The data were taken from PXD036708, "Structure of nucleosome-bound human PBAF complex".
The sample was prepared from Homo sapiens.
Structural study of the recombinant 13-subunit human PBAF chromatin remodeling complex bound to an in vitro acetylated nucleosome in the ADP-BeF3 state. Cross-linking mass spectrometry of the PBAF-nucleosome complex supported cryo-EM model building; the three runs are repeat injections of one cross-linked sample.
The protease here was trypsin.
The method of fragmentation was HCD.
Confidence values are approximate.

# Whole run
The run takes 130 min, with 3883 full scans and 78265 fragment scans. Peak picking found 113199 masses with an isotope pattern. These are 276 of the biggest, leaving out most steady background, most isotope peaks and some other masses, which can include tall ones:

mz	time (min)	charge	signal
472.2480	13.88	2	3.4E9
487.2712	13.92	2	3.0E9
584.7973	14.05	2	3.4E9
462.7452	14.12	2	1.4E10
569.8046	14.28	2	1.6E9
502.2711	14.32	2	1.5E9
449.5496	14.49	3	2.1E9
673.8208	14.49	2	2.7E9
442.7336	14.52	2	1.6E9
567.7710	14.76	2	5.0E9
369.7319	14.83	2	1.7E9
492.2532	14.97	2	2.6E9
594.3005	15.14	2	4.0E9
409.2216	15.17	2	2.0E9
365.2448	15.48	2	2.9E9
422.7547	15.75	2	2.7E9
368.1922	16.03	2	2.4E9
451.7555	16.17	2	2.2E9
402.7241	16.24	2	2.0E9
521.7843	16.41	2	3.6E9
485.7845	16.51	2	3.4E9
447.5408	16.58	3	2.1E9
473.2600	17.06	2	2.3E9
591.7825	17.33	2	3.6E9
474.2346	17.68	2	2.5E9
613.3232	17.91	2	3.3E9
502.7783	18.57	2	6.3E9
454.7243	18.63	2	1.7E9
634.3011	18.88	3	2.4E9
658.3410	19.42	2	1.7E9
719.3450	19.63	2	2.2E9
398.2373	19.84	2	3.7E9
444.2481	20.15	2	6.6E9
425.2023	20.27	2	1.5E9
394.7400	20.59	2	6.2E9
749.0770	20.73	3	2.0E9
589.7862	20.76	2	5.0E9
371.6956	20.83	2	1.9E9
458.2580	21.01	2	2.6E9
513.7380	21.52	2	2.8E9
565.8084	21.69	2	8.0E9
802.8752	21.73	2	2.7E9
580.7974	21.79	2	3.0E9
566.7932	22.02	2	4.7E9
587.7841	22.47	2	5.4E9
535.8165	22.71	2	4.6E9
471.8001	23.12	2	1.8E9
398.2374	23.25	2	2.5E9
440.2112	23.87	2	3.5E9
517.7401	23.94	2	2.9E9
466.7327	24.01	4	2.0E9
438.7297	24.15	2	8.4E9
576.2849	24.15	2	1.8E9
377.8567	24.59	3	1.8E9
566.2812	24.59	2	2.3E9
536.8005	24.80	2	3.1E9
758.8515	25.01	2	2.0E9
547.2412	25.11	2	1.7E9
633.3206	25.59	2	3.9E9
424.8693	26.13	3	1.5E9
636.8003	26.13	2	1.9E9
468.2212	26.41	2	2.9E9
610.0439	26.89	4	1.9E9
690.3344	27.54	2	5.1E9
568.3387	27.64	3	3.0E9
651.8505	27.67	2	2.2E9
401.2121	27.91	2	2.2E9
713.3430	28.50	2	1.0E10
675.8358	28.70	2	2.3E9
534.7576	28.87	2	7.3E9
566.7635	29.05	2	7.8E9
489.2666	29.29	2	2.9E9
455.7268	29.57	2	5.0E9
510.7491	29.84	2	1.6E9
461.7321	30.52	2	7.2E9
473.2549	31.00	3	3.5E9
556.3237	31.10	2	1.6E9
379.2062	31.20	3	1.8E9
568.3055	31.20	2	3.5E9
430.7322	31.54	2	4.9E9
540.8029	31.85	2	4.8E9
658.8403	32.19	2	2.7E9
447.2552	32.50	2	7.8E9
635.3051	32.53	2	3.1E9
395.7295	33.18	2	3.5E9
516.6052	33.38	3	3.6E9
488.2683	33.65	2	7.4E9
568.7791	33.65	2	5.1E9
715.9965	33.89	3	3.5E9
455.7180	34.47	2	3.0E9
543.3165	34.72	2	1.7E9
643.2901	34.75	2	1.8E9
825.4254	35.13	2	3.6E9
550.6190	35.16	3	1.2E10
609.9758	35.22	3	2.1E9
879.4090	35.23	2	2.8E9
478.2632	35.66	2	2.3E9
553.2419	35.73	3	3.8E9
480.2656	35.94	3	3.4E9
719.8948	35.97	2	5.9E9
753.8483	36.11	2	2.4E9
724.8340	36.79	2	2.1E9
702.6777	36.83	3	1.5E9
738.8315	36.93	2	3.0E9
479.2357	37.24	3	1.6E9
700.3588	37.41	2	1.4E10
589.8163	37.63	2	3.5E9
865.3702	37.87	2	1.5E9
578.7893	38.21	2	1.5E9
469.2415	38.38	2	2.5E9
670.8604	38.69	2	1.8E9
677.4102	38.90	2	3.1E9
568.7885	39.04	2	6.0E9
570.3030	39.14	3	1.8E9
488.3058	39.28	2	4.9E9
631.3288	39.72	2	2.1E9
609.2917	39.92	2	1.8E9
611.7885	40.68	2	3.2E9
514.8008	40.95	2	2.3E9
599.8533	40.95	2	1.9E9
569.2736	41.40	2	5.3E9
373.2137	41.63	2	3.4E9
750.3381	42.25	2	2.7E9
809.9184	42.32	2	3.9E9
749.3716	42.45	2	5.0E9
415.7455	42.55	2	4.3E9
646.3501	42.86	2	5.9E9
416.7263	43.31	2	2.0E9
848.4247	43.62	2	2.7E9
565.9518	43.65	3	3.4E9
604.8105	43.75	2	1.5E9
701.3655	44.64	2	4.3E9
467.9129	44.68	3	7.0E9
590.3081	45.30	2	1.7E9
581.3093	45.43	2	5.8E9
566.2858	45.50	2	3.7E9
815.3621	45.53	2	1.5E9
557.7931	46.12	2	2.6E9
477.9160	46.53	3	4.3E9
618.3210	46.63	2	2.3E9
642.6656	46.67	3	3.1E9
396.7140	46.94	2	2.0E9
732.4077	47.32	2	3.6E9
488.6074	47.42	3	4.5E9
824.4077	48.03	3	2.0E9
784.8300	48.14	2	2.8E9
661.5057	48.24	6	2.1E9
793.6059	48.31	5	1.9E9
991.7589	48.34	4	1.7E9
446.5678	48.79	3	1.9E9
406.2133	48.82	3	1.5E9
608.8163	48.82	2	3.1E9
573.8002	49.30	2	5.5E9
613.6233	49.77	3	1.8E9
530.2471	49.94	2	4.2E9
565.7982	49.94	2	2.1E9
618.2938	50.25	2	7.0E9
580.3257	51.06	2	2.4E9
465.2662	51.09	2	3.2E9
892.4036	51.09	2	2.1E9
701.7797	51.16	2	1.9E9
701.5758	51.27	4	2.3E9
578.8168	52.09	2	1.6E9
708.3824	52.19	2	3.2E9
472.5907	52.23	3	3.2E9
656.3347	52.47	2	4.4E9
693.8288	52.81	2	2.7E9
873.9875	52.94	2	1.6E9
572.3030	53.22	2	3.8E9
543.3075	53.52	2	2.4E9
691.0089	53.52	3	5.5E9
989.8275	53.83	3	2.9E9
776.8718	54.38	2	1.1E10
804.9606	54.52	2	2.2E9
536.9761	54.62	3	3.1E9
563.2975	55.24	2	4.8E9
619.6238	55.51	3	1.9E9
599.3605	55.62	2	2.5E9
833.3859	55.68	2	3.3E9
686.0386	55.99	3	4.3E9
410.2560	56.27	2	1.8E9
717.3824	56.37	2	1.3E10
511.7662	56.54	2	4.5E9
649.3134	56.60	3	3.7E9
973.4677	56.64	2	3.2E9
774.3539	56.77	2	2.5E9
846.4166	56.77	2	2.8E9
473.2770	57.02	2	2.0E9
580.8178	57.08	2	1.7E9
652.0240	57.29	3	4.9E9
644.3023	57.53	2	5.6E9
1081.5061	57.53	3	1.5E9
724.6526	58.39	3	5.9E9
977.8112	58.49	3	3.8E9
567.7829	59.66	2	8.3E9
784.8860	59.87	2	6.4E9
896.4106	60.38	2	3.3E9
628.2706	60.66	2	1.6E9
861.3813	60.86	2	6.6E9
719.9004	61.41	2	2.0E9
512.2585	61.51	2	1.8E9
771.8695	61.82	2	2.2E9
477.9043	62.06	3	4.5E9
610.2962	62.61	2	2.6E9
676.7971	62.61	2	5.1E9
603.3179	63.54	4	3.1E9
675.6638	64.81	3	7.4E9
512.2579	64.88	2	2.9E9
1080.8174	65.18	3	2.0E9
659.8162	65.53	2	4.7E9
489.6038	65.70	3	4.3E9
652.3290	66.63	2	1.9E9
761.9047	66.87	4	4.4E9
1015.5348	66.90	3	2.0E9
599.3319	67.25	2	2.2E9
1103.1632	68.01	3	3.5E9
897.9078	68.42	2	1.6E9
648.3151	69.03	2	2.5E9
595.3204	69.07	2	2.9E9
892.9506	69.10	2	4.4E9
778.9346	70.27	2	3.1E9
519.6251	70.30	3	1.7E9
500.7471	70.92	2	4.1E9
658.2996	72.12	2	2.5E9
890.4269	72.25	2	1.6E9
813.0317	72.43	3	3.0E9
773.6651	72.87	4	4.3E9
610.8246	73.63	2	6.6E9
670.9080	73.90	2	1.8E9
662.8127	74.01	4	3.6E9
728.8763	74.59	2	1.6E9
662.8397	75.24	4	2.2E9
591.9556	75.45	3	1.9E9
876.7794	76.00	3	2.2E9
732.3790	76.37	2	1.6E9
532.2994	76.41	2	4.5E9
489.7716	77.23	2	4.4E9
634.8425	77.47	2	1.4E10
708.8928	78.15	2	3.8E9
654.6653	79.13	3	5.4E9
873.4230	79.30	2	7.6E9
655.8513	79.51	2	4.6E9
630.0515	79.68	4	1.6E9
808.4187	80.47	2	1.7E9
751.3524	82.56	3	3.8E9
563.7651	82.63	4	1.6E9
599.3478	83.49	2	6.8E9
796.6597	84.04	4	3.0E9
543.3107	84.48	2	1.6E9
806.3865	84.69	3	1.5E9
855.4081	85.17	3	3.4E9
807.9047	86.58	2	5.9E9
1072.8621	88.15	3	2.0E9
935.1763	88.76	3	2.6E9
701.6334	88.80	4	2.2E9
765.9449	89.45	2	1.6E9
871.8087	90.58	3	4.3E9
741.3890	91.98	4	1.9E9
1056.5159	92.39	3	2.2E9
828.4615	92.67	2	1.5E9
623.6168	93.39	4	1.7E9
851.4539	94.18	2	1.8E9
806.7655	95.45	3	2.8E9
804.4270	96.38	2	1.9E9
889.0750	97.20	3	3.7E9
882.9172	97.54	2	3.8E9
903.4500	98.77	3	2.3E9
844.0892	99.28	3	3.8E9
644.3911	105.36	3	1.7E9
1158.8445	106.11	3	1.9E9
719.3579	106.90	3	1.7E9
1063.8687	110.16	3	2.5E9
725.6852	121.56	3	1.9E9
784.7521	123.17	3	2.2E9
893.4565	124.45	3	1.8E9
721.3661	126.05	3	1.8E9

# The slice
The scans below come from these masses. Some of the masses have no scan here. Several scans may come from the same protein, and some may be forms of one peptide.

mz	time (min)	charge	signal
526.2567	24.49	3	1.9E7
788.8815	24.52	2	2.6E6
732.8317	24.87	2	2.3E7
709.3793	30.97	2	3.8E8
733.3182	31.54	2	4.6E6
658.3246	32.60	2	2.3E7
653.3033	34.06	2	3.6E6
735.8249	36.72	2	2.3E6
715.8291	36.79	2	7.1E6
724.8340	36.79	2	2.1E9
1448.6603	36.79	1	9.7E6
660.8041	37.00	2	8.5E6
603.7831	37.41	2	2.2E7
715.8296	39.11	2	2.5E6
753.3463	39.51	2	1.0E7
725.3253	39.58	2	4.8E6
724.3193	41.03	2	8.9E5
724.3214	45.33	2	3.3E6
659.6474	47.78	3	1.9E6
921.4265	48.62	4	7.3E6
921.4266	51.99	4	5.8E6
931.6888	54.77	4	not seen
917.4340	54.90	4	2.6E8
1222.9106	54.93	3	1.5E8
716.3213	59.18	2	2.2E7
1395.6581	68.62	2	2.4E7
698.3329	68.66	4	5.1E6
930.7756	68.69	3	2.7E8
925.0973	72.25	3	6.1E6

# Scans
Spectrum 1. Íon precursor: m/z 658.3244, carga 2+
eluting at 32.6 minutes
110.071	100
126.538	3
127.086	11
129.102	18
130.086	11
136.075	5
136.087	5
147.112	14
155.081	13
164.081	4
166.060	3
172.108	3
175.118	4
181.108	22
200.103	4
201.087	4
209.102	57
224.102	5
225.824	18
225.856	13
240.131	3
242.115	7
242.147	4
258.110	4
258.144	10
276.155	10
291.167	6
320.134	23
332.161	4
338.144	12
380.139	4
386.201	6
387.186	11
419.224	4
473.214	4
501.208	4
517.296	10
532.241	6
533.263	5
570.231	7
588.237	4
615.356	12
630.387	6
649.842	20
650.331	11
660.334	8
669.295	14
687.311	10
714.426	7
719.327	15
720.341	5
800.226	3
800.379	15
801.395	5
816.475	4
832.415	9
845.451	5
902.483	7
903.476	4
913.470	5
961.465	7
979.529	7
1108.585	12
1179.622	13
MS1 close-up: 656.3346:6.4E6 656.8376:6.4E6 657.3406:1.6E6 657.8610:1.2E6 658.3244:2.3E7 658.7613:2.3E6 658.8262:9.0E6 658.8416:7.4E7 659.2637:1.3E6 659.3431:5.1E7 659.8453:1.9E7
Explained peaks:
  147.112 y1
  291.167 y3
  419.224 y5
  533.263 y6
  719.327 y8
  832.415 y9
  961.465 y10
  155.081 b2
  242.115 b3
  129.102 y1-18
  130.086 y1-17
  224.102 b3-18
  127.086 a2
Best hit: GPSLELGENGASGK
Probability: 0.99
From: AT-rich interactive domain-containing protein 2 (ARID2, Q68CP9)

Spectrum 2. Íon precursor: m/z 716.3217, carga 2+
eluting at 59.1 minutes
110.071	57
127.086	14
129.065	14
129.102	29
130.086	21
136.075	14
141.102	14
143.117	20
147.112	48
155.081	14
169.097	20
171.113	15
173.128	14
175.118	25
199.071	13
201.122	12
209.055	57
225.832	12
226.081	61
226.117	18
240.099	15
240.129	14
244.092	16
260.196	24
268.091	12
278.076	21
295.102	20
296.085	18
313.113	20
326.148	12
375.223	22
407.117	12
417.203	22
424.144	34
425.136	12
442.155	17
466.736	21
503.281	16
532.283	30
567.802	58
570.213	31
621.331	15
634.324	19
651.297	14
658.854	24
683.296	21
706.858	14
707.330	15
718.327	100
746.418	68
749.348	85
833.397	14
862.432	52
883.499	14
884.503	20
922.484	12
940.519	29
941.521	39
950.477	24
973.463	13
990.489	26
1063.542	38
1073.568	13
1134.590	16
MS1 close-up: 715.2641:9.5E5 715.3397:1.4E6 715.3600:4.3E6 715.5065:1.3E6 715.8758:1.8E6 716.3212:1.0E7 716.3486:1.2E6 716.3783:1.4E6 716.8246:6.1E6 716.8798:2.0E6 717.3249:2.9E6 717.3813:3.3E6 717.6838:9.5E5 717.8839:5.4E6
Explained peaks:
  147.112 y1
  260.196 y2
  375.223 y3
  503.281 y4
  634.324 y5
  749.348 y6
  862.432 y7
  990.489 y8
  226.081 b2
  313.113 b3
  442.155 b4
  570.213 b5
  683.296 b6
  129.102 y1-18
  130.086 y1-17
  973.463 y8-17
  209.055 b2-17
  295.102 b3-18
  296.085 b3-17
  424.144 b4-18
Best hit: (pyro)-QNSEQIDMQDIK
Probability: 0.99
From: AT-rich interactive domain-containing protein 2 (ARID2, Q68CP9)

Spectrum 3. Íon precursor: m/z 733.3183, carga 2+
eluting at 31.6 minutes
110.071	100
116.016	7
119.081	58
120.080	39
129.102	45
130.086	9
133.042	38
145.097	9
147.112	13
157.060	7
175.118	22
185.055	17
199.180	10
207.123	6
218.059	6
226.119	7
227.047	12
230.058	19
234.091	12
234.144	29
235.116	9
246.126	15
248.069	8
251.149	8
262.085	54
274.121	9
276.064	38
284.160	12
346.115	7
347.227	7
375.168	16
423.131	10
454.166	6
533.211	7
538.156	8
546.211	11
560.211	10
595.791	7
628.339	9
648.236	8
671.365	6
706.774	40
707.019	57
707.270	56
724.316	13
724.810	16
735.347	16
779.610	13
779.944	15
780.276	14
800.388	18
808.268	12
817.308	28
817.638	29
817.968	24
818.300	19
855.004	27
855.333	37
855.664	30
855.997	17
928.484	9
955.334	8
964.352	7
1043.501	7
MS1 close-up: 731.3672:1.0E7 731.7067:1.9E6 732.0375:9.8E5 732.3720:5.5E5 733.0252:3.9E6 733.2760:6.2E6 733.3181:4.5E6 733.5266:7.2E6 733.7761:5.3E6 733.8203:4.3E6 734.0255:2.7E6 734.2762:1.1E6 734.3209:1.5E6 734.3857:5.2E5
Explained peaks:
  147.112 y1
  234.144 y2
  347.227 y3
  628.339 y6
  800.388 y8
  928.484 y9
  1043.501 y10
  595.791 y11(2+)
  276.064 b2
  423.131 b3
  538.156 b4
  560.211 b10(2+)
  129.102 y1-18
  130.086 y1-17
  648.236 b5-18
  964.352 b9-18
  133.042 a1
  248.069 a2
  724.316 p-18(2+)
  724.810 p-17(2+)
  110.071 imm H
  120.080 imm F
Best hit: C(cam)DFDKGDGSHLSK
Probability: 0.99
From: AT-rich interactive domain-containing protein 2 (ARID2, Q68CP9)

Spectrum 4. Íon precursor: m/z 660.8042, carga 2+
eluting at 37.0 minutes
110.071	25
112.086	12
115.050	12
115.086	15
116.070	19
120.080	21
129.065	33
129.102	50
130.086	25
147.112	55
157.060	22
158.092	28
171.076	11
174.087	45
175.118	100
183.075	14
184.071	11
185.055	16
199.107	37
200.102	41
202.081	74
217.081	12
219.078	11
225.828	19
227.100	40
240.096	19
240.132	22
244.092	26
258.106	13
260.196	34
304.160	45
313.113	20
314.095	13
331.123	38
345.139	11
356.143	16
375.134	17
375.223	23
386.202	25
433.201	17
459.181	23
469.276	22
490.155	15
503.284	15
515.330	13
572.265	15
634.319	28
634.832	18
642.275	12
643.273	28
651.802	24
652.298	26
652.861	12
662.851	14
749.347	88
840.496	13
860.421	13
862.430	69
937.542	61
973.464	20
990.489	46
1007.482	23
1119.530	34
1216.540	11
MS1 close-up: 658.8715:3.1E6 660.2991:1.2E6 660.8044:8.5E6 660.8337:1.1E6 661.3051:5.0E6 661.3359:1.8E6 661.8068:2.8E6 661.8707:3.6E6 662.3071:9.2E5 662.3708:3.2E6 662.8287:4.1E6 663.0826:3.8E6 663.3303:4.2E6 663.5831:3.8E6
Against scan 2, this peptide measures about 111.03 Da lighter. Recurring here: that scan's y1, y2, y3, y4, y5, y6, y7 and y8. Moved by the same mass: that scan's b3 to 202.081 (b2 here), b4 to 331.123 (b3 here), b5 to 459.181 (b4 here), b6 to 572.265 (b5 here).
Explained peaks:
  147.112 y1
  260.196 y2
  375.223 y3
  503.284 y4
  634.319 y5
  749.347 y6
  862.430 y7
  990.489 y8
  1119.530 y9
  202.081 b2
  331.123 b3
  459.181 b4
  572.265 b5
  129.102 y1-18
  130.086 y1-17
  973.464 y8-17
  184.071 b2-18
  185.055 b2-17
  313.113 b3-18
  314.095 b3-17
  174.087 a2
  651.802 p-18(2+)
  652.298 p-17(2+)
  217.081 int. SE
  240.096 int. EQ-18
  244.092 int. QD
  258.106 int. EQ
  345.139 int. SEQ
  375.134 int. DMQ
  490.155 int. DMQD
Best hit: NSEQIDMQDIK
Probability: 0.99
From: AT-rich interactive domain-containing protein 2 (ARID2, Q68CP9)

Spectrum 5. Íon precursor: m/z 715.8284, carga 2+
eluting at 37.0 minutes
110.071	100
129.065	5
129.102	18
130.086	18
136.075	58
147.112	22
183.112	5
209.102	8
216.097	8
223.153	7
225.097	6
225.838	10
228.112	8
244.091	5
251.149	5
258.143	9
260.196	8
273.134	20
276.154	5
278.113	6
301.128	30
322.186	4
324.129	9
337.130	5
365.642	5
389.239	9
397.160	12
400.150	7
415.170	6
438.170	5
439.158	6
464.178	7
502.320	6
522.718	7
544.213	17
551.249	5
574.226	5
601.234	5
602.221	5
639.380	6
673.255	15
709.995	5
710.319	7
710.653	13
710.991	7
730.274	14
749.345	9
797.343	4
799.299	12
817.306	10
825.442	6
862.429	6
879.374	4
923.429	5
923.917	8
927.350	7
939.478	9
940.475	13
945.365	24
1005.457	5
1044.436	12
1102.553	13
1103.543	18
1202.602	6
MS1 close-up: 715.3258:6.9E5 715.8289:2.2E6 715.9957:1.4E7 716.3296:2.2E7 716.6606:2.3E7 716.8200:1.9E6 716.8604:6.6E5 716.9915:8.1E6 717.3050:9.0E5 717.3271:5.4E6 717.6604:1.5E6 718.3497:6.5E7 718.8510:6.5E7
Explained peaks:
  147.112 y1
  260.196 y2
  749.345 y6
  862.429 y7
  797.343 b7
  129.102 y1-18
  130.086 y1-17
  225.097 b2-18
Best hit: QNS(-h2o)EQIDMQDIK
Probability: 0.25
Could also be: QNSE(-h2o)QIDMQDIK, probability 0.15
Same sequence; the site is what is uncertain.
From: AT-rich interactive domain-containing protein 2 (ARID2, Q68CP9), if the peptide is right

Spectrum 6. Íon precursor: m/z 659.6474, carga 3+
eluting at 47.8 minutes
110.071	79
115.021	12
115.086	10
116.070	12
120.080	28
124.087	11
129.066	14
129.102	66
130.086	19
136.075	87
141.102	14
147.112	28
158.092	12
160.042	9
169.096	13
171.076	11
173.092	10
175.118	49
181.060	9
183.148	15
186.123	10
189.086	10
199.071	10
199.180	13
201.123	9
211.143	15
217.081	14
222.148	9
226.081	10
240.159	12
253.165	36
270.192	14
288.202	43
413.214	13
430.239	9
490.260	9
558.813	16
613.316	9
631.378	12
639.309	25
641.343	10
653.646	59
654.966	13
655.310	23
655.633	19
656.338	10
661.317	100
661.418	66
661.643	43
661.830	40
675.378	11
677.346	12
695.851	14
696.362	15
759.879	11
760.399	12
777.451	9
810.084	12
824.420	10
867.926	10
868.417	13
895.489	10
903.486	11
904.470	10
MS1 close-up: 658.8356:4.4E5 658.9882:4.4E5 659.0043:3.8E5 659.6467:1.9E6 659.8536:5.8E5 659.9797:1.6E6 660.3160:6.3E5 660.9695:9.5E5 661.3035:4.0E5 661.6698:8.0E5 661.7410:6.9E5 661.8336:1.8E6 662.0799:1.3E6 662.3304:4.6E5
Explained peaks:
  175.118 y1
  288.202 y2
  490.260 y4
  675.378 y5
  903.486 y7
  639.309 y10(2+)
  695.851 y11(2+)
  759.879 y12(2+)
  158.092 y1-17
  270.192 y2-18
  226.081 b2-17
  653.646 p-18(3+)
Best hit: QNSEQIDMQDIK(cam)SDLR
Probability: 0.85
From: AT-rich interactive domain-containing protein 2 (ARID2, Q68CP9)

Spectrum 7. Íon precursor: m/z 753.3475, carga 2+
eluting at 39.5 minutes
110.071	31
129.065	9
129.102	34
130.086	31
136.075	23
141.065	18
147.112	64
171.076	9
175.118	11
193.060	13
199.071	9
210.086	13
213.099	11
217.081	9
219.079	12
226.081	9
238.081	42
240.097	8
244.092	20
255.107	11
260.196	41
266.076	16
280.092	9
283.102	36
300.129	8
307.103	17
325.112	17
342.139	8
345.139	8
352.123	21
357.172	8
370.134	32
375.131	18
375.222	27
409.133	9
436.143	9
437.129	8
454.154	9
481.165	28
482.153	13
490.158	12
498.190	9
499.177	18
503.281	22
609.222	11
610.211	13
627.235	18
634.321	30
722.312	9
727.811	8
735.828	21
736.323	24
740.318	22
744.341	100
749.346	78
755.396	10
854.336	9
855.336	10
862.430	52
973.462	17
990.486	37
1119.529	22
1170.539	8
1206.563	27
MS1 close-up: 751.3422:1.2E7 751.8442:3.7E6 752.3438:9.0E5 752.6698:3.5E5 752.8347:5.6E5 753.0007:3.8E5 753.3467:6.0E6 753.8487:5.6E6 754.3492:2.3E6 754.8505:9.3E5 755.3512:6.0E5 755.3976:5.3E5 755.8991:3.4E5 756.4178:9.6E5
Explained peaks: nothing assigned
Best hit: unidentified

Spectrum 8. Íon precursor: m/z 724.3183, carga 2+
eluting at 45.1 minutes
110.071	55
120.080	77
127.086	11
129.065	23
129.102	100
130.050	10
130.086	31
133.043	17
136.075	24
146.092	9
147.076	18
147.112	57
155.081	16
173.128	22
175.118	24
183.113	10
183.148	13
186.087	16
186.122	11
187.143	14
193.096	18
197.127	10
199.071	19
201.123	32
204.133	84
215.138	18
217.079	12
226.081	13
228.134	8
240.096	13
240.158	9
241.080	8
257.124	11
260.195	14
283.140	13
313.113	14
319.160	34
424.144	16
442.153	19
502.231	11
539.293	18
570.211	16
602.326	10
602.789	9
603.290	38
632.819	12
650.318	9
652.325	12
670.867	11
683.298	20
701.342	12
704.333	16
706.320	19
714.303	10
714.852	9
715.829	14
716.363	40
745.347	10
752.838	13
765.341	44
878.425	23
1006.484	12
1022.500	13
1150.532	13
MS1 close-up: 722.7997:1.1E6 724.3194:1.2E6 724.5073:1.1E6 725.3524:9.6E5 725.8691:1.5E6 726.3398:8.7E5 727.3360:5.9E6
Relative to scan 2, this peptide measures about 15.99 Da heavier. Shared peaks include that scan's b2, b3, b4, b5, b6, y1 and y2. Shifted by that mass: scan 2's y5 to 650.318, y6 to 765.341, y7 to 878.425, y8 to 1006.484.
Explained peaks:
  147.112 y1
  260.195 y2
  650.318 y5
  765.341 y6
  878.425 y7
  1006.484 y8
  226.081 b2
  313.113 b3
  442.153 b4
  570.211 b5
  683.298 b6
  129.102 y1-18
  130.086 y1-17
  701.342 y6-64
  424.144 b4-18
Best hit: (pyro)-QNSEQIDM(ox)QDIK
Probability: 0.99
From: AT-rich interactive domain-containing protein 2 (ARID2, Q68CP9)

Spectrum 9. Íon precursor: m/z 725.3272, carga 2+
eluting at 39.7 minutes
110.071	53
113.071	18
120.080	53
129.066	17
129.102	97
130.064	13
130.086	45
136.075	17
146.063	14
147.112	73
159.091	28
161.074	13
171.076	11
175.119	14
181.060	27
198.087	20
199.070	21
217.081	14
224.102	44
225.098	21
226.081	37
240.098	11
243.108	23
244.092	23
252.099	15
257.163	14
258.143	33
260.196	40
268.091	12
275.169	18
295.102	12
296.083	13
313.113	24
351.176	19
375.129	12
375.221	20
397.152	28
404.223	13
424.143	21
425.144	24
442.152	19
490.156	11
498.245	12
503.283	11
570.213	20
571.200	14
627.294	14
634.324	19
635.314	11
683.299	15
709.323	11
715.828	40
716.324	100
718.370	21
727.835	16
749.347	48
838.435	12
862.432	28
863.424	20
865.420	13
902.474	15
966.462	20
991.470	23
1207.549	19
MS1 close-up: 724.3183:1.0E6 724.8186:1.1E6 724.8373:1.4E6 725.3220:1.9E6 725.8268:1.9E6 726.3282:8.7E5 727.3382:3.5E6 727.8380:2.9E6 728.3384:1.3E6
Relative to scan 2, this peptide measures about 18.01 Da heavier. Recurring here: that scan's y1, y2, y3, y4, y5, y6 and y7.
Explained peaks:
  147.112 y1
  260.196 y2
  375.221 y3
  503.283 y4
  634.324 y5
  749.347 y6
  862.432 y7
  991.470 y8
  1207.549 y10
  243.108 b2
  129.102 y1-18
  130.086 y1-17
  225.098 b2-18
  226.081 b2-17
  313.113 b3-17
  442.152 b4-17
  570.213 b5-18
  571.200 b5-17
  683.299 b6-18
  716.324 p-18(2+)
  375.129 int. DMQ
  490.156 int. DMQD
Best hit: QNSEQ(deam)IDMQDIK
Probability: 0.99
From: AT-rich interactive domain-containing protein 2 (ARID2, Q68CP9)

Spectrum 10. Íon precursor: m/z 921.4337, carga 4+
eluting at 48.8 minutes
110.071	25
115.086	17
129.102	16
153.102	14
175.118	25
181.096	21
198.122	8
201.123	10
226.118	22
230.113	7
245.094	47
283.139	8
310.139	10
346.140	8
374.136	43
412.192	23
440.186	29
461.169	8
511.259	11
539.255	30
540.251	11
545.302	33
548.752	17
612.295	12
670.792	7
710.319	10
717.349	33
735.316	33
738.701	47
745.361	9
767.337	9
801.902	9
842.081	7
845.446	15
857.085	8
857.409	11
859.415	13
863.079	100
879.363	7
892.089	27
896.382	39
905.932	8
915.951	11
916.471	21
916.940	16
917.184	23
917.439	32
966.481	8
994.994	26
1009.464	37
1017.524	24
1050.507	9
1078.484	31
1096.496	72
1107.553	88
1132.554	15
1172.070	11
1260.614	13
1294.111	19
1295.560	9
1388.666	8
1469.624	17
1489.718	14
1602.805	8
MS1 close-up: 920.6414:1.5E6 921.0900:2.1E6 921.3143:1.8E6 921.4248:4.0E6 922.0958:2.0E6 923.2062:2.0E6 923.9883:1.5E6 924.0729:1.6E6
Explained peaks:
  175.118 y1
  545.302 y4
  717.349 y6
  845.446 y7
  1017.524 y9
  1132.554 y10
  1260.614 y11
  1388.666 y12
  1489.718 y13
  745.361 y13(2+)
  1602.805 y14
  801.902 y14(2+)
  859.415 y15(2+)
  915.951 y16(2+)
  966.481 y17(2+)
  994.994 y18(2+)
  1107.553 y20(2+)
  738.701 y20(3+)
  1172.070 y21(2+)
  1294.111 y23(2+)
  863.079 y23(3+)
  892.089 y24(3+)
  440.186 b4
  539.255 b5
  710.319 b7
  767.337 b8
  896.382 b9
  1009.464 b10
  1096.496 b11
  548.752 b11(2+)
  670.792 b13(2+)
  1469.624 b14
  735.316 b14(2+)
  1050.507 y19-17(2+)
  879.363 b9-17
  1078.484 b11-18
  412.192 a4
  511.259 a5
  917.184 p-17(4+)
  198.122 int. PQ-28
  201.123 int. IS
  226.118 int. PQ
  230.113 int. TQ
  245.094 int. PM(ox)
  283.139 int. PQG
  374.136 int. PM(ox)E
  461.169 int. SPM(ox)E
  612.295 int. PQGTLD
  110.071 imm H
  917.439 p-17(4+) iso1
Best hit: TSNHVGNGEISPM(ox)EPQGTLDITQQDTAKGDQLER
Probability: 0.99
From: AT-rich interactive domain-containing protein 2 (ARID2, Q68CP9)

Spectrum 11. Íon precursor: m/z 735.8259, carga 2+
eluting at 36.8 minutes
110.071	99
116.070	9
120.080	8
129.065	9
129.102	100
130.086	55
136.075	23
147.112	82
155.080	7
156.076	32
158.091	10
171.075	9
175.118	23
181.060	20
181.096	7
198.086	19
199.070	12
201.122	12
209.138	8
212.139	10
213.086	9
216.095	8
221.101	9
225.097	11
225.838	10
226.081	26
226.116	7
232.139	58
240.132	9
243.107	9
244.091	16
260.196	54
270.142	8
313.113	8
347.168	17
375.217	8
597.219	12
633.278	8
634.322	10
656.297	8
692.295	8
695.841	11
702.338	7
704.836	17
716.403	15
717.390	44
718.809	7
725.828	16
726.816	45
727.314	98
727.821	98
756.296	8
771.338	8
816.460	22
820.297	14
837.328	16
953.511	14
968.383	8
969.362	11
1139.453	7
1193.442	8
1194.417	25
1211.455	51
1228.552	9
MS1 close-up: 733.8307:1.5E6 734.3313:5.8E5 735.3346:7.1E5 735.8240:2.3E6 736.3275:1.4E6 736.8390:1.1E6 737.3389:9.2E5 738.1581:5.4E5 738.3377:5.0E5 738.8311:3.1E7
Relative to scan 9, this peptide measures about 21.00 Da heavier. Shared peaks include scan 9's b2, y1, y2, y3 and y5. Moved by the same mass: that scan's y10 to 1228.552.
Explained peaks:
  147.112 y1
  260.196 y2
  375.217 y3
  634.322 y5
  771.338 y6
  1228.552 y10
  243.107 b2
  837.328 b7
  968.383 b8
  1211.455 b10
  129.102 y1-18
  130.086 y1-17
  225.097 b2-18
  226.081 b2-17
  313.113 b3-17
  820.297 b7-17
  1193.442 b10-18
  1194.417 b10-17
  726.816 p-18(2+)
  727.314 p-17(2+)
  727.821 p-17(2+) iso1
Best hit: QNSEQIDMQDIK + a sodium ion in place of a proton (+21.982 Da) (site open)
Probability: 0.90
From: AT-rich interactive domain-containing protein 2 (ARID2, Q68CP9)

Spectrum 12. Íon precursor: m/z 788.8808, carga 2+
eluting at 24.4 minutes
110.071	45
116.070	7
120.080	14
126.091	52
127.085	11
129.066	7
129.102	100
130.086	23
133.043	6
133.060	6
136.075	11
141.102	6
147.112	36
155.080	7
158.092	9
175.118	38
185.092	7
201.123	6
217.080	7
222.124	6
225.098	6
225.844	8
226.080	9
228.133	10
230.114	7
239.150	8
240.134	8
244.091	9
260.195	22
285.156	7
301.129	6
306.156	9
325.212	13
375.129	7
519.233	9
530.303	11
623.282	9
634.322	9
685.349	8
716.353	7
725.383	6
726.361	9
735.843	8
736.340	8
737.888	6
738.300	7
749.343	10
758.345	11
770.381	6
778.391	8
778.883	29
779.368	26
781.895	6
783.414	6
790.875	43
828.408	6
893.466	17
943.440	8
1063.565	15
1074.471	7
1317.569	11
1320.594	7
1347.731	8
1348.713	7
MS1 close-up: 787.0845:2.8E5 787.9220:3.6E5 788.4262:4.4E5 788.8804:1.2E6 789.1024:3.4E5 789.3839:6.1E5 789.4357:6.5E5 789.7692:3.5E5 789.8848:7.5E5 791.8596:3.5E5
Compared with scan 4, the neutral mass is about 256.15 Da heavier. Recurring here: that scan's y1, y2, y5 and y6. Shifted by that mass: that scan's b5 to 828.408 (b7 here).
Explained peaks:
  147.112 y1
  260.195 y2
  634.322 y5
  749.343 y6
  1320.594 y11
  828.408 b7
  943.440 b8
  1074.471 b9
  1317.569 b11
  129.102 y1-18
  130.086 y1-17
  239.150 b2-18
  240.134 b2-17
Best hit: KQNSEQIDMQDIK
Probability: 0.99
From: AT-rich interactive domain-containing protein 2 (ARID2, Q68CP9)

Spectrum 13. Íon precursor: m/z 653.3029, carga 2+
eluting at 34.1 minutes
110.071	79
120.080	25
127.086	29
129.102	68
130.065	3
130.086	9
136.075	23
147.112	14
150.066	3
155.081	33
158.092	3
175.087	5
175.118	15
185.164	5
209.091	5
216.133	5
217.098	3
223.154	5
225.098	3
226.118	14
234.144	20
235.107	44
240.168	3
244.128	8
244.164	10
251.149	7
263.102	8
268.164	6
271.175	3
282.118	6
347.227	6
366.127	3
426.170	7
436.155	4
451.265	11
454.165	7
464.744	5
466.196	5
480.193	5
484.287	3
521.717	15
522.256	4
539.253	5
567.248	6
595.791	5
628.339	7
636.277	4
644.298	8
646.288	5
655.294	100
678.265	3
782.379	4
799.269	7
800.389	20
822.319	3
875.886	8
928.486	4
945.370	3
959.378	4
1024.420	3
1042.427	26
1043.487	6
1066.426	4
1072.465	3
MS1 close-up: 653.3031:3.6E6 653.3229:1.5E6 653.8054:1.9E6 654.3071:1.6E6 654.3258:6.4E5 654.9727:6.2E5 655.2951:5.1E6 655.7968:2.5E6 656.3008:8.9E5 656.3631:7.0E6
Compared with scan 3, the neutral mass is about 160.03 Da lighter. The peaks in common include that scan's y1, y2, y3, y6, y8, y9 and y11(2+). Shifted by that mass, divided by the ion's charge: that scan's b3 to 263.102 (b2 here), b10(2+) to 480.193 (b9(2+) here).
Explained peaks:
  147.112 y1
  234.144 y2
  347.227 y3
  484.287 y4
  628.339 y6
  800.389 y8
  928.486 y9
  464.744 y9(2+)
  522.256 y10(2+)
  595.791 y11(2+)
  263.102 b2
  678.265 b6
  822.319 b8
  959.378 b9
  480.193 b9(2+)
  1072.465 b10
  129.102 y1-18
  130.086 y1-17
  216.133 y2-18
  782.379 y8-18
  235.107 a2
  644.298 p-18(2+)
  282.118 int. GSH
  110.071 imm H
  120.080 imm F
Best hit: DFDKGDGSHLSK
Probability: 0.99
From: AT-rich interactive domain-containing protein 2 (ARID2, Q68CP9)

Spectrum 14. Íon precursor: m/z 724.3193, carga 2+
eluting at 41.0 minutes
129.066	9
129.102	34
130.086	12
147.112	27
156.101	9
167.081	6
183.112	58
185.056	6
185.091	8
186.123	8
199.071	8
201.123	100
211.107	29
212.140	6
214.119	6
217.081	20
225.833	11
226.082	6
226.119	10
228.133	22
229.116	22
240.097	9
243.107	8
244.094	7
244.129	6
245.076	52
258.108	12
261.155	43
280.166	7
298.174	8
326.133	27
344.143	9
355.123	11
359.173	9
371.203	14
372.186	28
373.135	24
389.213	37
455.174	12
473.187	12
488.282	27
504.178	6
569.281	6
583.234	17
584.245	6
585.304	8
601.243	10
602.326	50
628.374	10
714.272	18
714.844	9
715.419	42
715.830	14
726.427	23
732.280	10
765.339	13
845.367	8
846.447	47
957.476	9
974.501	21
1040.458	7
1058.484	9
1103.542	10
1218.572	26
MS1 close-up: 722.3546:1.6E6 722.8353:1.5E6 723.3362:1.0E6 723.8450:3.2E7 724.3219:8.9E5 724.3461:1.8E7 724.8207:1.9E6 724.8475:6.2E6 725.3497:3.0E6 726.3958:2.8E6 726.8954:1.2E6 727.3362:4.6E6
Same precursor as scan 8, but 4 min earlier. Shared peaks include that scan's b2, y1 and y6.
Explained peaks:
  147.112 y1
  765.339 y6
  226.082 b2
  129.102 y1-18
  130.086 y1-17
Best hit: (pyro)-QNSEQIDM(ox)QDIK
Probability: 0.90
From: AT-rich interactive domain-containing protein 2 (ARID2, Q68CP9)
Likely interfering peptide: EVDEQMLNVQNK (2+, m/z 723.84): b2 229.116, y2 261.155, b3 344.143, y3 389.213, b4 473.187, y4 488.282, b5 601.243, y5 602.326, b7 845.367, y7 846.447, b9 1058.484, y10 1218.572

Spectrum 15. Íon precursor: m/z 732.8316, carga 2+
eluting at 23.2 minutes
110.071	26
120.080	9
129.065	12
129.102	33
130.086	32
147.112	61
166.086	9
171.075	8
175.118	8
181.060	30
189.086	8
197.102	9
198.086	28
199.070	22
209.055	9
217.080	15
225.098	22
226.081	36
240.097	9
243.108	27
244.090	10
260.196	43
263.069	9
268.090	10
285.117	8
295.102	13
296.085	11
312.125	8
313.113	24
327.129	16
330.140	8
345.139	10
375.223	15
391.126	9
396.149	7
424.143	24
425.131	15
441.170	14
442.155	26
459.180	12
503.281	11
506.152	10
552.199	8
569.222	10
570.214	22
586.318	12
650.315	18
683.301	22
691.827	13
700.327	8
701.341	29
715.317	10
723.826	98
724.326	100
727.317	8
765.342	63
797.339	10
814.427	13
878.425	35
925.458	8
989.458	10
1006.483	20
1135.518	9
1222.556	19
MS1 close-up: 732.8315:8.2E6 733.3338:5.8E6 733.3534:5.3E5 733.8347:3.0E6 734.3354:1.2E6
Compared with scan 14, the neutral mass is about 17.02 Da heavier. Shared peaks include that scan's y1 and y6. Shifted by that mass: that scan's b2 to 243.108.
Explained peaks:
  147.112 y1
  260.196 y2
  375.223 y3
  503.281 y4
  650.315 y5
  765.342 y6
  878.425 y7
  1006.483 y8
  1135.518 y9
  1222.556 y10
  243.108 b2
  330.140 b3
  459.180 b4
  700.327 b6
  129.102 y1-18
  130.086 y1-17
  586.318 y5-64
  701.341 y6-64
  814.427 y7-64
  989.458 y8-17
  225.098 b2-18
  226.081 b2-17
  312.125 b3-18
  313.113 b3-17
  441.170 b4-18
  442.155 b4-17
  570.214 b5-17
  683.301 b6-17
  797.339 b7-18
  723.826 p-18(2+)
  724.326 p-17(2+)
  189.086 int. SE-28
  199.070 int. SE-18
  217.080 int. SE
  244.090 int. QD
  263.069 int. DM(ox)
  327.129 int. SEQ-18
  345.139 int. SEQ
  391.126 int. DM(ox)Q
  506.152 int. DM(ox)QD
Best hit: QNSEQIDM(ox)QDIK
Probability: 0.99
From: AT-rich interactive domain-containing protein 2 (ARID2, Q68CP9)

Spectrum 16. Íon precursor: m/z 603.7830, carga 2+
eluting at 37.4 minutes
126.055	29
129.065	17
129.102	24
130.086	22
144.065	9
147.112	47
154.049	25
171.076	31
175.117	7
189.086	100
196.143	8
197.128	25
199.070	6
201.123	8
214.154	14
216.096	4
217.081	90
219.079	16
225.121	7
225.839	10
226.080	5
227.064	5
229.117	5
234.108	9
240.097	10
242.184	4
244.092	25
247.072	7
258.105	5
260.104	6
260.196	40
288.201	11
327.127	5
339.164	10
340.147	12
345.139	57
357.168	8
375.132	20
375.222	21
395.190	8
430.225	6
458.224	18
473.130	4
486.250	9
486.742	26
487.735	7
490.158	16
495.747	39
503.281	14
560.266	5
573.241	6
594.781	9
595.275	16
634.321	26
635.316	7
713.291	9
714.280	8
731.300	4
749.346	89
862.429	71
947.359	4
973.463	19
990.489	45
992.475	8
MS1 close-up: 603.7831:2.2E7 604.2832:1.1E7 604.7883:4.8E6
Compared with scan 4, this peptide measures about 114.04 Da lighter. Shared peaks include scan 4's y1, y2, y3, y4, y5, y6, y7 and y8. Moved by the same mass: that scan's b3 to 217.081 (b2 here), b4 to 345.139 (b3 here), b5 to 458.224 (b4 here).
Explained peaks:
  147.112 y1
  260.196 y2
  375.222 y3
  503.281 y4
  634.321 y5
  749.346 y6
  862.429 y7
  990.489 y8
  495.747 y8(2+)
  560.266 y9(2+)
  217.081 b2
  345.139 b3
  458.224 b4
  129.102 y1-18
  130.086 y1-17
  242.184 y2-18
  486.250 y4-17
  973.463 y8-17
  486.742 y8-18(2+)
  199.070 b2-18
  327.127 b3-18
  189.086 a2
  430.225 a4
  594.781 p-18(2+)
  595.275 p-17(2+)
  201.123 int. ID-28
  216.096 int. QD-28
  219.079 int. DM-28
  229.117 int. ID
  240.097 int. EQ-18
  244.092 int. QD
  247.072 int. DM
  258.105 int. EQ
  260.104 int. MQ
  375.132 int. DMQ
  490.158 int. DMQD
Best hit: SEQIDMQDIK
Probability: 0.99
From: AT-rich interactive domain-containing protein 2 (ARID2, Q68CP9)

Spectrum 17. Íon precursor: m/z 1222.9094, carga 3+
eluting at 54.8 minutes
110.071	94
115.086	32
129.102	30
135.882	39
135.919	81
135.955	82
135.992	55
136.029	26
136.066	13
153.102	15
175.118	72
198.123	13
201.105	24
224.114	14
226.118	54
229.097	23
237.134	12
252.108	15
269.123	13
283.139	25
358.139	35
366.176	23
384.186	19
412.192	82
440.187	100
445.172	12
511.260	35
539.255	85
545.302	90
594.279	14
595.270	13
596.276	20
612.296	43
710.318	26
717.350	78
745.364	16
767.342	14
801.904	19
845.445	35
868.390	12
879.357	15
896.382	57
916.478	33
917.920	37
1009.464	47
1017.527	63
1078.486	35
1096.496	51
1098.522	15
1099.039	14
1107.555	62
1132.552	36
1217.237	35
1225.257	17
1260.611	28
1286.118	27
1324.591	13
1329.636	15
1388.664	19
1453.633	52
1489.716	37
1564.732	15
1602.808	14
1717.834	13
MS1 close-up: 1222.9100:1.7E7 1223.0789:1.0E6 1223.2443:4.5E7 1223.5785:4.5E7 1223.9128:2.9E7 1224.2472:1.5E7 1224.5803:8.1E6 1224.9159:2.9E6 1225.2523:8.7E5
Relative to scan 10, the neutral mass is about 16.00 Da lighter. Shared peaks include that scan's y10, y11, y12, y13, y13(2+), y14, y14(2+) and y20(2+). Moved by the same mass, divided by the ion's charge: scan 10's b14 to 1453.633, y23(2+) to 1286.118.
Explained peaks:
  175.118 y1
  545.302 y4
  717.350 y6
  845.445 y7
  916.478 y8
  1017.527 y9
  1132.552 y10
  1260.611 y11
  1388.664 y12
  1489.716 y13
  745.364 y13(2+)
  1602.808 y14
  801.904 y14(2+)
  1717.834 y15
  1107.555 y20(2+)
  1286.118 y23(2+)
  1329.636 y24(2+)
  1564.732 y29(2+)
  440.187 b4
  539.255 b5
  596.276 b6
  710.318 b7
  767.342 b8
  896.382 b9
  1009.464 b10
  1096.496 b11
  1324.591 b13
  1453.633 b14
  868.390 b17(2+)
  1099.039 y20-17(2+)
  879.357 b9-17
  1078.486 b11-18
  412.192 a4
  511.260 a5
  1217.237 p-17(3+)
  198.123 int. PQ-28
  224.114 int. NH-28
  226.118 int. PQ
  237.134 int. HV
  252.108 int. NH
  283.139 int. PQG
  358.139 int. PME
  384.186 int. PQGT
  445.172 int. SPME
  612.296 int. PQGTLD
  110.071 imm H
Best hit: TSNHVGNGEISPMEPQGTLDITQQDTAKGDQLER
Probability: 0.99
From: AT-rich interactive domain-containing protein 2 (ARID2, Q68CP9)

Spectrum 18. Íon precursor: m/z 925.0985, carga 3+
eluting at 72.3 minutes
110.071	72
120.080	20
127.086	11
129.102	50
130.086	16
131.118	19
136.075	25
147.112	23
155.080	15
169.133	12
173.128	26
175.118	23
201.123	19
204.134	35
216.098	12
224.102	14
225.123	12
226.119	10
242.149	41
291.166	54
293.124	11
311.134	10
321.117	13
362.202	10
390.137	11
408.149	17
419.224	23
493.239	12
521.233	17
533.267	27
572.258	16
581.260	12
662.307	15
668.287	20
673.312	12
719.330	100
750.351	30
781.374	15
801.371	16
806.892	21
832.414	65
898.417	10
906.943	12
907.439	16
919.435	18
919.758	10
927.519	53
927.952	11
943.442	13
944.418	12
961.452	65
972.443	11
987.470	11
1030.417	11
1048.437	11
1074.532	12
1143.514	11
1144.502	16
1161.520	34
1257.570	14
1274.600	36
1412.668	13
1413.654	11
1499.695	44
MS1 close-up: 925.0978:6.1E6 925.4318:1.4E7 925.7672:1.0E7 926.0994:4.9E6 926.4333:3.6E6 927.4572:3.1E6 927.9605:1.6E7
Compared with scan 1, the neutral mass is about 1457.64 Da heavier. Shared peaks include scan 1's y1, y3, y5, y6, y8, y9 and y10.
Explained peaks:
  147.112 y1
  204.134 y2
  291.166 y3
  362.202 y4
  419.224 y5
  533.267 y6
  662.307 y7
  719.330 y8
  832.414 y9
  961.452 y10
  1074.532 y11
  1412.668 y15
  1499.695 y16
  750.351 y16(2+)
  806.892 y17(2+)
  906.943 y19(2+)
  242.149 b2
  673.312 b6
  801.371 b7
  1048.437 b9
  1161.520 b10
  1274.600 b11
  129.102 y1-18
  130.086 y1-17
  943.442 y10-18
  225.123 b2-17
  1030.417 b9-18
  1143.514 b10-18
  1257.570 b11-17
  127.086 int. GP-28
  155.080 int. GP
  173.128 int. SL-28
  201.123 int. SL
  216.098 int. QS
  907.439 y19(2+) iso1
Best hit: IQSETNQC(cam)SLISN(-nh3)GPSLELGENGASGK
Probability: 0.70
From: AT-rich interactive domain-containing protein 2 (ARID2, Q68CP9), if the peptide is right

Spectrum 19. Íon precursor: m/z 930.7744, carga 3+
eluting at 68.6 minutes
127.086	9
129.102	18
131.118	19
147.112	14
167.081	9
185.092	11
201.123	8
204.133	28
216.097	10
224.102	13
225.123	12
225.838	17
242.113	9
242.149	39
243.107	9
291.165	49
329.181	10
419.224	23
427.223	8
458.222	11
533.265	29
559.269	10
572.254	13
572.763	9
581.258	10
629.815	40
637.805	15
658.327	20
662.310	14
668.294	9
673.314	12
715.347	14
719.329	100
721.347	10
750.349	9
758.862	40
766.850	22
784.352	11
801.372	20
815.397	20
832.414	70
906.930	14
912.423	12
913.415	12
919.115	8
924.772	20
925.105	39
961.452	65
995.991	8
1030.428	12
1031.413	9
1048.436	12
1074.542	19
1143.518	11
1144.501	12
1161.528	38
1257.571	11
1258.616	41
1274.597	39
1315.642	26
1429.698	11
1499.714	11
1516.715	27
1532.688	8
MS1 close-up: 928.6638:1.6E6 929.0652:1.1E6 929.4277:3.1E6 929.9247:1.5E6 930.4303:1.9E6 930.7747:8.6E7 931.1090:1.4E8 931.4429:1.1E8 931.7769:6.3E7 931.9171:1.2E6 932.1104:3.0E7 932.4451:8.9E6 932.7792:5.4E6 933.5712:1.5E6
Relative to scan 1, this peptide measures about 1474.67 Da heavier. Shared peaks include that scan's y1, y3, y5, y6, y8, y9 and y10.
Explained peaks:
  147.112 y1
  204.133 y2
  291.165 y3
  419.224 y5
  533.265 y6
  662.310 y7
  719.329 y8
  832.414 y9
  961.452 y10
  1074.542 y11
  1258.616 y13
  629.815 y13(2+)
  1315.642 y14
  658.327 y14(2+)
  1429.698 y15
  715.347 y15(2+)
  1516.715 y16
  758.862 y16(2+)
  815.397 y17(2+)
  242.149 b2
  329.181 b3
  458.222 b4
  559.269 b5
  673.314 b6
  801.372 b7
  1048.436 b9
  1161.528 b10
  1274.597 b11
  1532.688 b14
  129.102 y1-18
  750.349 y16-17(2+)
  225.123 b2-17
  784.352 b7-17
  1030.428 b9-18
  1031.413 b9-17
  1257.571 b11-17
  924.772 p-18(3+)
  925.105 p-17(3+)
  167.081 int. PS-18
  185.092 int. PS
  201.123 int. SL
  216.097 int. QS
  224.102 int. GPS-18
  242.113 int. GPS
  243.107 int. NQ
Best hit: IQSETNQC(cam)SLISNGPSLELGENGASGK
Probability: 0.99
From: AT-rich interactive domain-containing protein 2 (ARID2, Q68CP9)

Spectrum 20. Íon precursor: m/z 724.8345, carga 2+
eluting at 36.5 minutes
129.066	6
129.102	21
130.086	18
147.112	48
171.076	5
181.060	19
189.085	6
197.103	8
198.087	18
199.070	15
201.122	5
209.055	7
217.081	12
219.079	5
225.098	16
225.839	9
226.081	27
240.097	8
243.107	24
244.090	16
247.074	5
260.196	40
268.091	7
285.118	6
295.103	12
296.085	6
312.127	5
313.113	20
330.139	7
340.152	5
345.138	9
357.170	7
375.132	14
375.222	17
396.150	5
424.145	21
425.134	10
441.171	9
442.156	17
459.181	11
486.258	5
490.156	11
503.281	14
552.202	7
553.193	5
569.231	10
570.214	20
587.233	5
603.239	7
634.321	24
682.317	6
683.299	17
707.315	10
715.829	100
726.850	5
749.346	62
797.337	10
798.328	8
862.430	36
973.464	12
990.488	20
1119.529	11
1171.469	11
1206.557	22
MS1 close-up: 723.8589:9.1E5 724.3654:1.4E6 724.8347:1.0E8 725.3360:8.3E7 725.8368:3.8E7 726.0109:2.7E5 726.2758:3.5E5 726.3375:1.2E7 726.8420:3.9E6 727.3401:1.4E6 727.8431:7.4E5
Compared with scan 9, the neutral mass is about 0.99 Da lighter. Shared peaks include that scan's b2, y1, y2, y3, y4, y5, y6 and y7. Moved by the same mass: scan 9's y8 to 990.488, y10 to 1206.557.
Explained peaks:
  147.112 y1
  260.196 y2
  375.222 y3
  503.281 y4
  634.321 y5
  749.346 y6
  862.430 y7
  990.488 y8
  1119.529 y9
  1206.557 y10
  243.107 b2
  330.139 b3
  459.181 b4
  587.233 b5
  129.102 y1-18
  130.086 y1-17
  486.258 y4-17
  973.464 y8-17
  225.098 b2-18
  226.081 b2-17
  312.127 b3-18
  313.113 b3-17
  441.171 b4-18
  442.156 b4-17
  569.231 b5-18
  570.214 b5-17
  682.317 b6-18
  683.299 b6-17
  797.337 b7-18
  798.328 b7-17
  1171.469 b10-18
  715.829 p-18(2+)
  189.085 int. SE-28
  199.070 int. SE-18
  217.081 int. SE
  219.079 int. DM-28
  244.090 int. QD
  247.074 int. DM
  345.138 int. SEQ
  375.132 int. DMQ
  490.156 int. DMQD
Best hit: QNSEQIDMQDIK
Probability: 0.99
From: AT-rich interactive domain-containing protein 2 (ARID2, Q68CP9)

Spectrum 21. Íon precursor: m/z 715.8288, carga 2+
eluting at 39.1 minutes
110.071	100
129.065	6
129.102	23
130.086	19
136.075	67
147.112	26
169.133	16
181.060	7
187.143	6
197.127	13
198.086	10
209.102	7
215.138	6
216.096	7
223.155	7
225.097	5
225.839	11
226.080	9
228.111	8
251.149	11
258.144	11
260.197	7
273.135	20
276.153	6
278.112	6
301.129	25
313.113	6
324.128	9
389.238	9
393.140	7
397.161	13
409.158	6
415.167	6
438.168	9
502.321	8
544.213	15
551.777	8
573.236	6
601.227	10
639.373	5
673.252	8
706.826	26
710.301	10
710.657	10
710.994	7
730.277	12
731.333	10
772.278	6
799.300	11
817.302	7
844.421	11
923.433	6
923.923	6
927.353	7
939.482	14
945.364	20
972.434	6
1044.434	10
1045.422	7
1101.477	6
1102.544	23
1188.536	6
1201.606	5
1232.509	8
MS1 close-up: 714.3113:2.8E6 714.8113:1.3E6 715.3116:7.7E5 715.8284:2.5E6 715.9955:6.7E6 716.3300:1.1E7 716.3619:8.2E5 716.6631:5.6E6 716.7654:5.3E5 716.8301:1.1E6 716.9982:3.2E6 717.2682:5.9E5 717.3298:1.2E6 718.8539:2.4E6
Explained peaks:
  147.112 y1
  260.197 y2
  731.333 y6
  844.421 y7
  1188.536 y10
  129.102 y1-18
  130.086 y1-17
  225.097 b2-18
  226.080 b2-17
  313.113 b3-17
  706.826 p-18(2+)
Best hit: QNSEQID(-h2o)MQDIK
Probability: 0.20
Could also be: QNSEQIDMQD(-h2o)IK, probability 0.20
Same sequence; the site is what is uncertain.
From: AT-rich interactive domain-containing protein 2 (ARID2, Q68CP9), if the peptide is right

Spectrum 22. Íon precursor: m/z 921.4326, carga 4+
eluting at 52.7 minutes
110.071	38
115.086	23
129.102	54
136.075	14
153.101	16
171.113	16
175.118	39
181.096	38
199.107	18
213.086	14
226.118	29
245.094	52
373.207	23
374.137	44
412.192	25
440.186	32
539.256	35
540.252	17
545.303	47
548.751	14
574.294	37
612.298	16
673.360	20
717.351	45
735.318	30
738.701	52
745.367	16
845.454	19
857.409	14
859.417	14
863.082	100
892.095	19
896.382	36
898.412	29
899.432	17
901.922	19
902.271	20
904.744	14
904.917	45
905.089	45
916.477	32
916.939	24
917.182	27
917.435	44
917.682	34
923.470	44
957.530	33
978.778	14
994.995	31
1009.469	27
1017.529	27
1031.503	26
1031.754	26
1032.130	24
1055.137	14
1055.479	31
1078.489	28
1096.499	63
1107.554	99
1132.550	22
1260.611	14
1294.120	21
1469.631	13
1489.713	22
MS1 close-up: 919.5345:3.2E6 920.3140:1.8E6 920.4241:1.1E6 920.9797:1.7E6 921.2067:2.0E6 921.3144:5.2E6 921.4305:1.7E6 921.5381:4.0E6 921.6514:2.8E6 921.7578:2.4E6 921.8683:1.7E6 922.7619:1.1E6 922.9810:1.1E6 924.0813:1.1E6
Same precursor as scan 10, but 4 min later. Shared peaks include that scan's y13(2+), y15(2+), y18(2+), y20(2+), y20(3+), y23(2+), y23(3+) and y24(3+).
Explained peaks:
  175.118 y1
  545.303 y4
  717.351 y6
  845.454 y7
  916.477 y8
  1017.529 y9
  1132.550 y10
  1260.611 y11
  1489.713 y13
  745.367 y13(2+)
  859.417 y15(2+)
  994.995 y18(2+)
  1107.554 y20(2+)
  738.701 y20(3+)
  1294.120 y23(2+)
  863.082 y23(3+)
  892.095 y24(3+)
  440.186 b4
  539.256 b5
  896.382 b9
  1009.469 b10
  1096.499 b11
  548.751 b11(2+)
  1469.631 b14
  735.318 b14(2+)
  1078.489 b11-18
  412.192 a4
  916.939 p-18(4+)
  917.182 p-17(4+)
  226.118 int. PQ
  245.094 int. PM(ox)
  374.137 int. PM(ox)E
  612.298 int. PQGTLD
  110.071 imm H
  917.435 p-17(4+) iso1
  917.682 p-17(4+) iso2
Best hit: TSNHVGNGEISPM(ox)EPQGTLDITQQDTAKGDQLER
Probability: 0.99
From: AT-rich interactive domain-containing protein 2 (ARID2, Q68CP9)

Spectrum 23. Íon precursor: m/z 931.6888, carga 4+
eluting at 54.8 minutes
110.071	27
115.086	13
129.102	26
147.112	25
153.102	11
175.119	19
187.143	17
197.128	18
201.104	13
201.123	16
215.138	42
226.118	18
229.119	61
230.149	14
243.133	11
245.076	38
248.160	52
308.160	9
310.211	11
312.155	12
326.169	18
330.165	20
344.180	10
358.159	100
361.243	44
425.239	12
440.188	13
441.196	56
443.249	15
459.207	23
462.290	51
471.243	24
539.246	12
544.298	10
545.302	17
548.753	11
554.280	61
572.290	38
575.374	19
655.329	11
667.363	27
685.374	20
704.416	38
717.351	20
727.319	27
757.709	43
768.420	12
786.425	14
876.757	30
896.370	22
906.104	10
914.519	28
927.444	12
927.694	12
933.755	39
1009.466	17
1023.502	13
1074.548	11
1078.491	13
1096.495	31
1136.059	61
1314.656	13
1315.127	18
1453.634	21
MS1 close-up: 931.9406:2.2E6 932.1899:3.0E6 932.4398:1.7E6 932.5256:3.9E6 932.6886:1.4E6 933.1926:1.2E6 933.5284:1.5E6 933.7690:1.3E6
Explained peaks:
  175.119 y1
  545.302 y4
  717.351 y6
  1074.548 y9
  1023.502 y18(2+)
  1136.059 y20(2+)
  757.709 y20(3+)
  876.757 y23(3+)
  440.188 b4
  1009.466 b10
  1096.495 b11
  548.753 b11(2+)
  1453.634 b14
  727.319 b14(2+)
  1078.491 b11-18
  312.155 int. EIS-18
  330.165 int. EIS
  443.249 int. TLDI
  110.071 imm H
Best hit: TSNHVGNGEISPMEPQGTLDITQQDTAK(cam)GDQLER
Probability: 0.35
From: AT-rich interactive domain-containing protein 2 (ARID2, Q68CP9), if the peptide is right

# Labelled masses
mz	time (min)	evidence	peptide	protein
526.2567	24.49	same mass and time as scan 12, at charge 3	KQNSEQIDMQDIK	ARID2
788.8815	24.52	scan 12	KQNSEQIDMQDIK	ARID2
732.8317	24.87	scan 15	QNSEQIDM(ox)QDIK	ARID2
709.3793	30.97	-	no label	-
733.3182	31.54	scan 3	C(cam)DFDKGDGSHLSK	ARID2
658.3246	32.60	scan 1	GPSLELGENGASGK	ARID2
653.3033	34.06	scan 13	DFDKGDGSHLSK	ARID2
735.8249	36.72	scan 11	QNSEQIDMQDIK with a sodium ion in place of a proton (+21.982 Da) (unlocalised)	ARID2
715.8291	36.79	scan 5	QNS(-h2o)EQIDMQDIK (only a guess)	ARID2, if the peptide is right
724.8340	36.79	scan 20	QNSEQIDMQDIK	ARID2
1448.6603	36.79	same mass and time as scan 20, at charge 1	QNSEQIDMQDIK	ARID2
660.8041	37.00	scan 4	NSEQIDMQDIK	ARID2
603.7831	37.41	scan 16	SEQIDMQDIK	ARID2
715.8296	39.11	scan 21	QNSEQID(-h2o)MQDIK (only a guess)	ARID2, if the peptide is right
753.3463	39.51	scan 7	no label	-
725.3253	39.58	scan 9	QNSEQ(deam)IDMQDIK	ARID2
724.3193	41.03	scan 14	(pyro)-QNSEQIDM(ox)QDIK	ARID2
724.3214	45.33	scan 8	(pyro)-QNSEQIDM(ox)QDIK	ARID2
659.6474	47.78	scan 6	QNSEQIDMQDIK(cam)SDLR	ARID2
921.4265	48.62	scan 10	TSNHVGNGEISPM(ox)EPQGTLDITQQDTAKGDQLER	ARID2
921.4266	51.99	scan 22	TSNHVGNGEISPM(ox)EPQGTLDITQQDTAKGDQLER	ARID2
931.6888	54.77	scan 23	TSNHVGNGEISPMEPQGTLDITQQDTAK(cam)GDQLER (only a guess)	ARID2, if the peptide is right
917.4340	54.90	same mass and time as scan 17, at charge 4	TSNHVGNGEISPMEPQGTLDITQQDTAKGDQLER	ARID2
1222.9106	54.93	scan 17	TSNHVGNGEISPMEPQGTLDITQQDTAKGDQLER	ARID2
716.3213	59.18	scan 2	(pyro)-QNSEQIDMQDIK	ARID2
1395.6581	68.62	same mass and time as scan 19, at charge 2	IQSETNQC(cam)SLISNGPSLELGENGASGK	ARID2
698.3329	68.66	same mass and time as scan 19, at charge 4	IQSETNQC(cam)SLISNGPSLELGENGASGK	ARID2
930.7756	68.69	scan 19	IQSETNQC(cam)SLISNGPSLELGENGASGK	ARID2
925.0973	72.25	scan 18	IQSETNQC(cam)SLISN(-nh3)GPSLELGENGASGK (uncertain)	ARID2, if the peptide is right

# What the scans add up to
- Scans 1, 2, 3, 4, 6, 8, 9, 10, 11, 12, 13, 14, 15, 16, 17, 19, 20 and 22: 10 peptides of AT-rich interactive domain-containing protein 2 (ARID2, Q68CP9). These scans cover residues 1312-1354, 1362-1374 and 1381-1414 of its 1835 residues. Scans 5, 18, 21 and 23 may belong here too.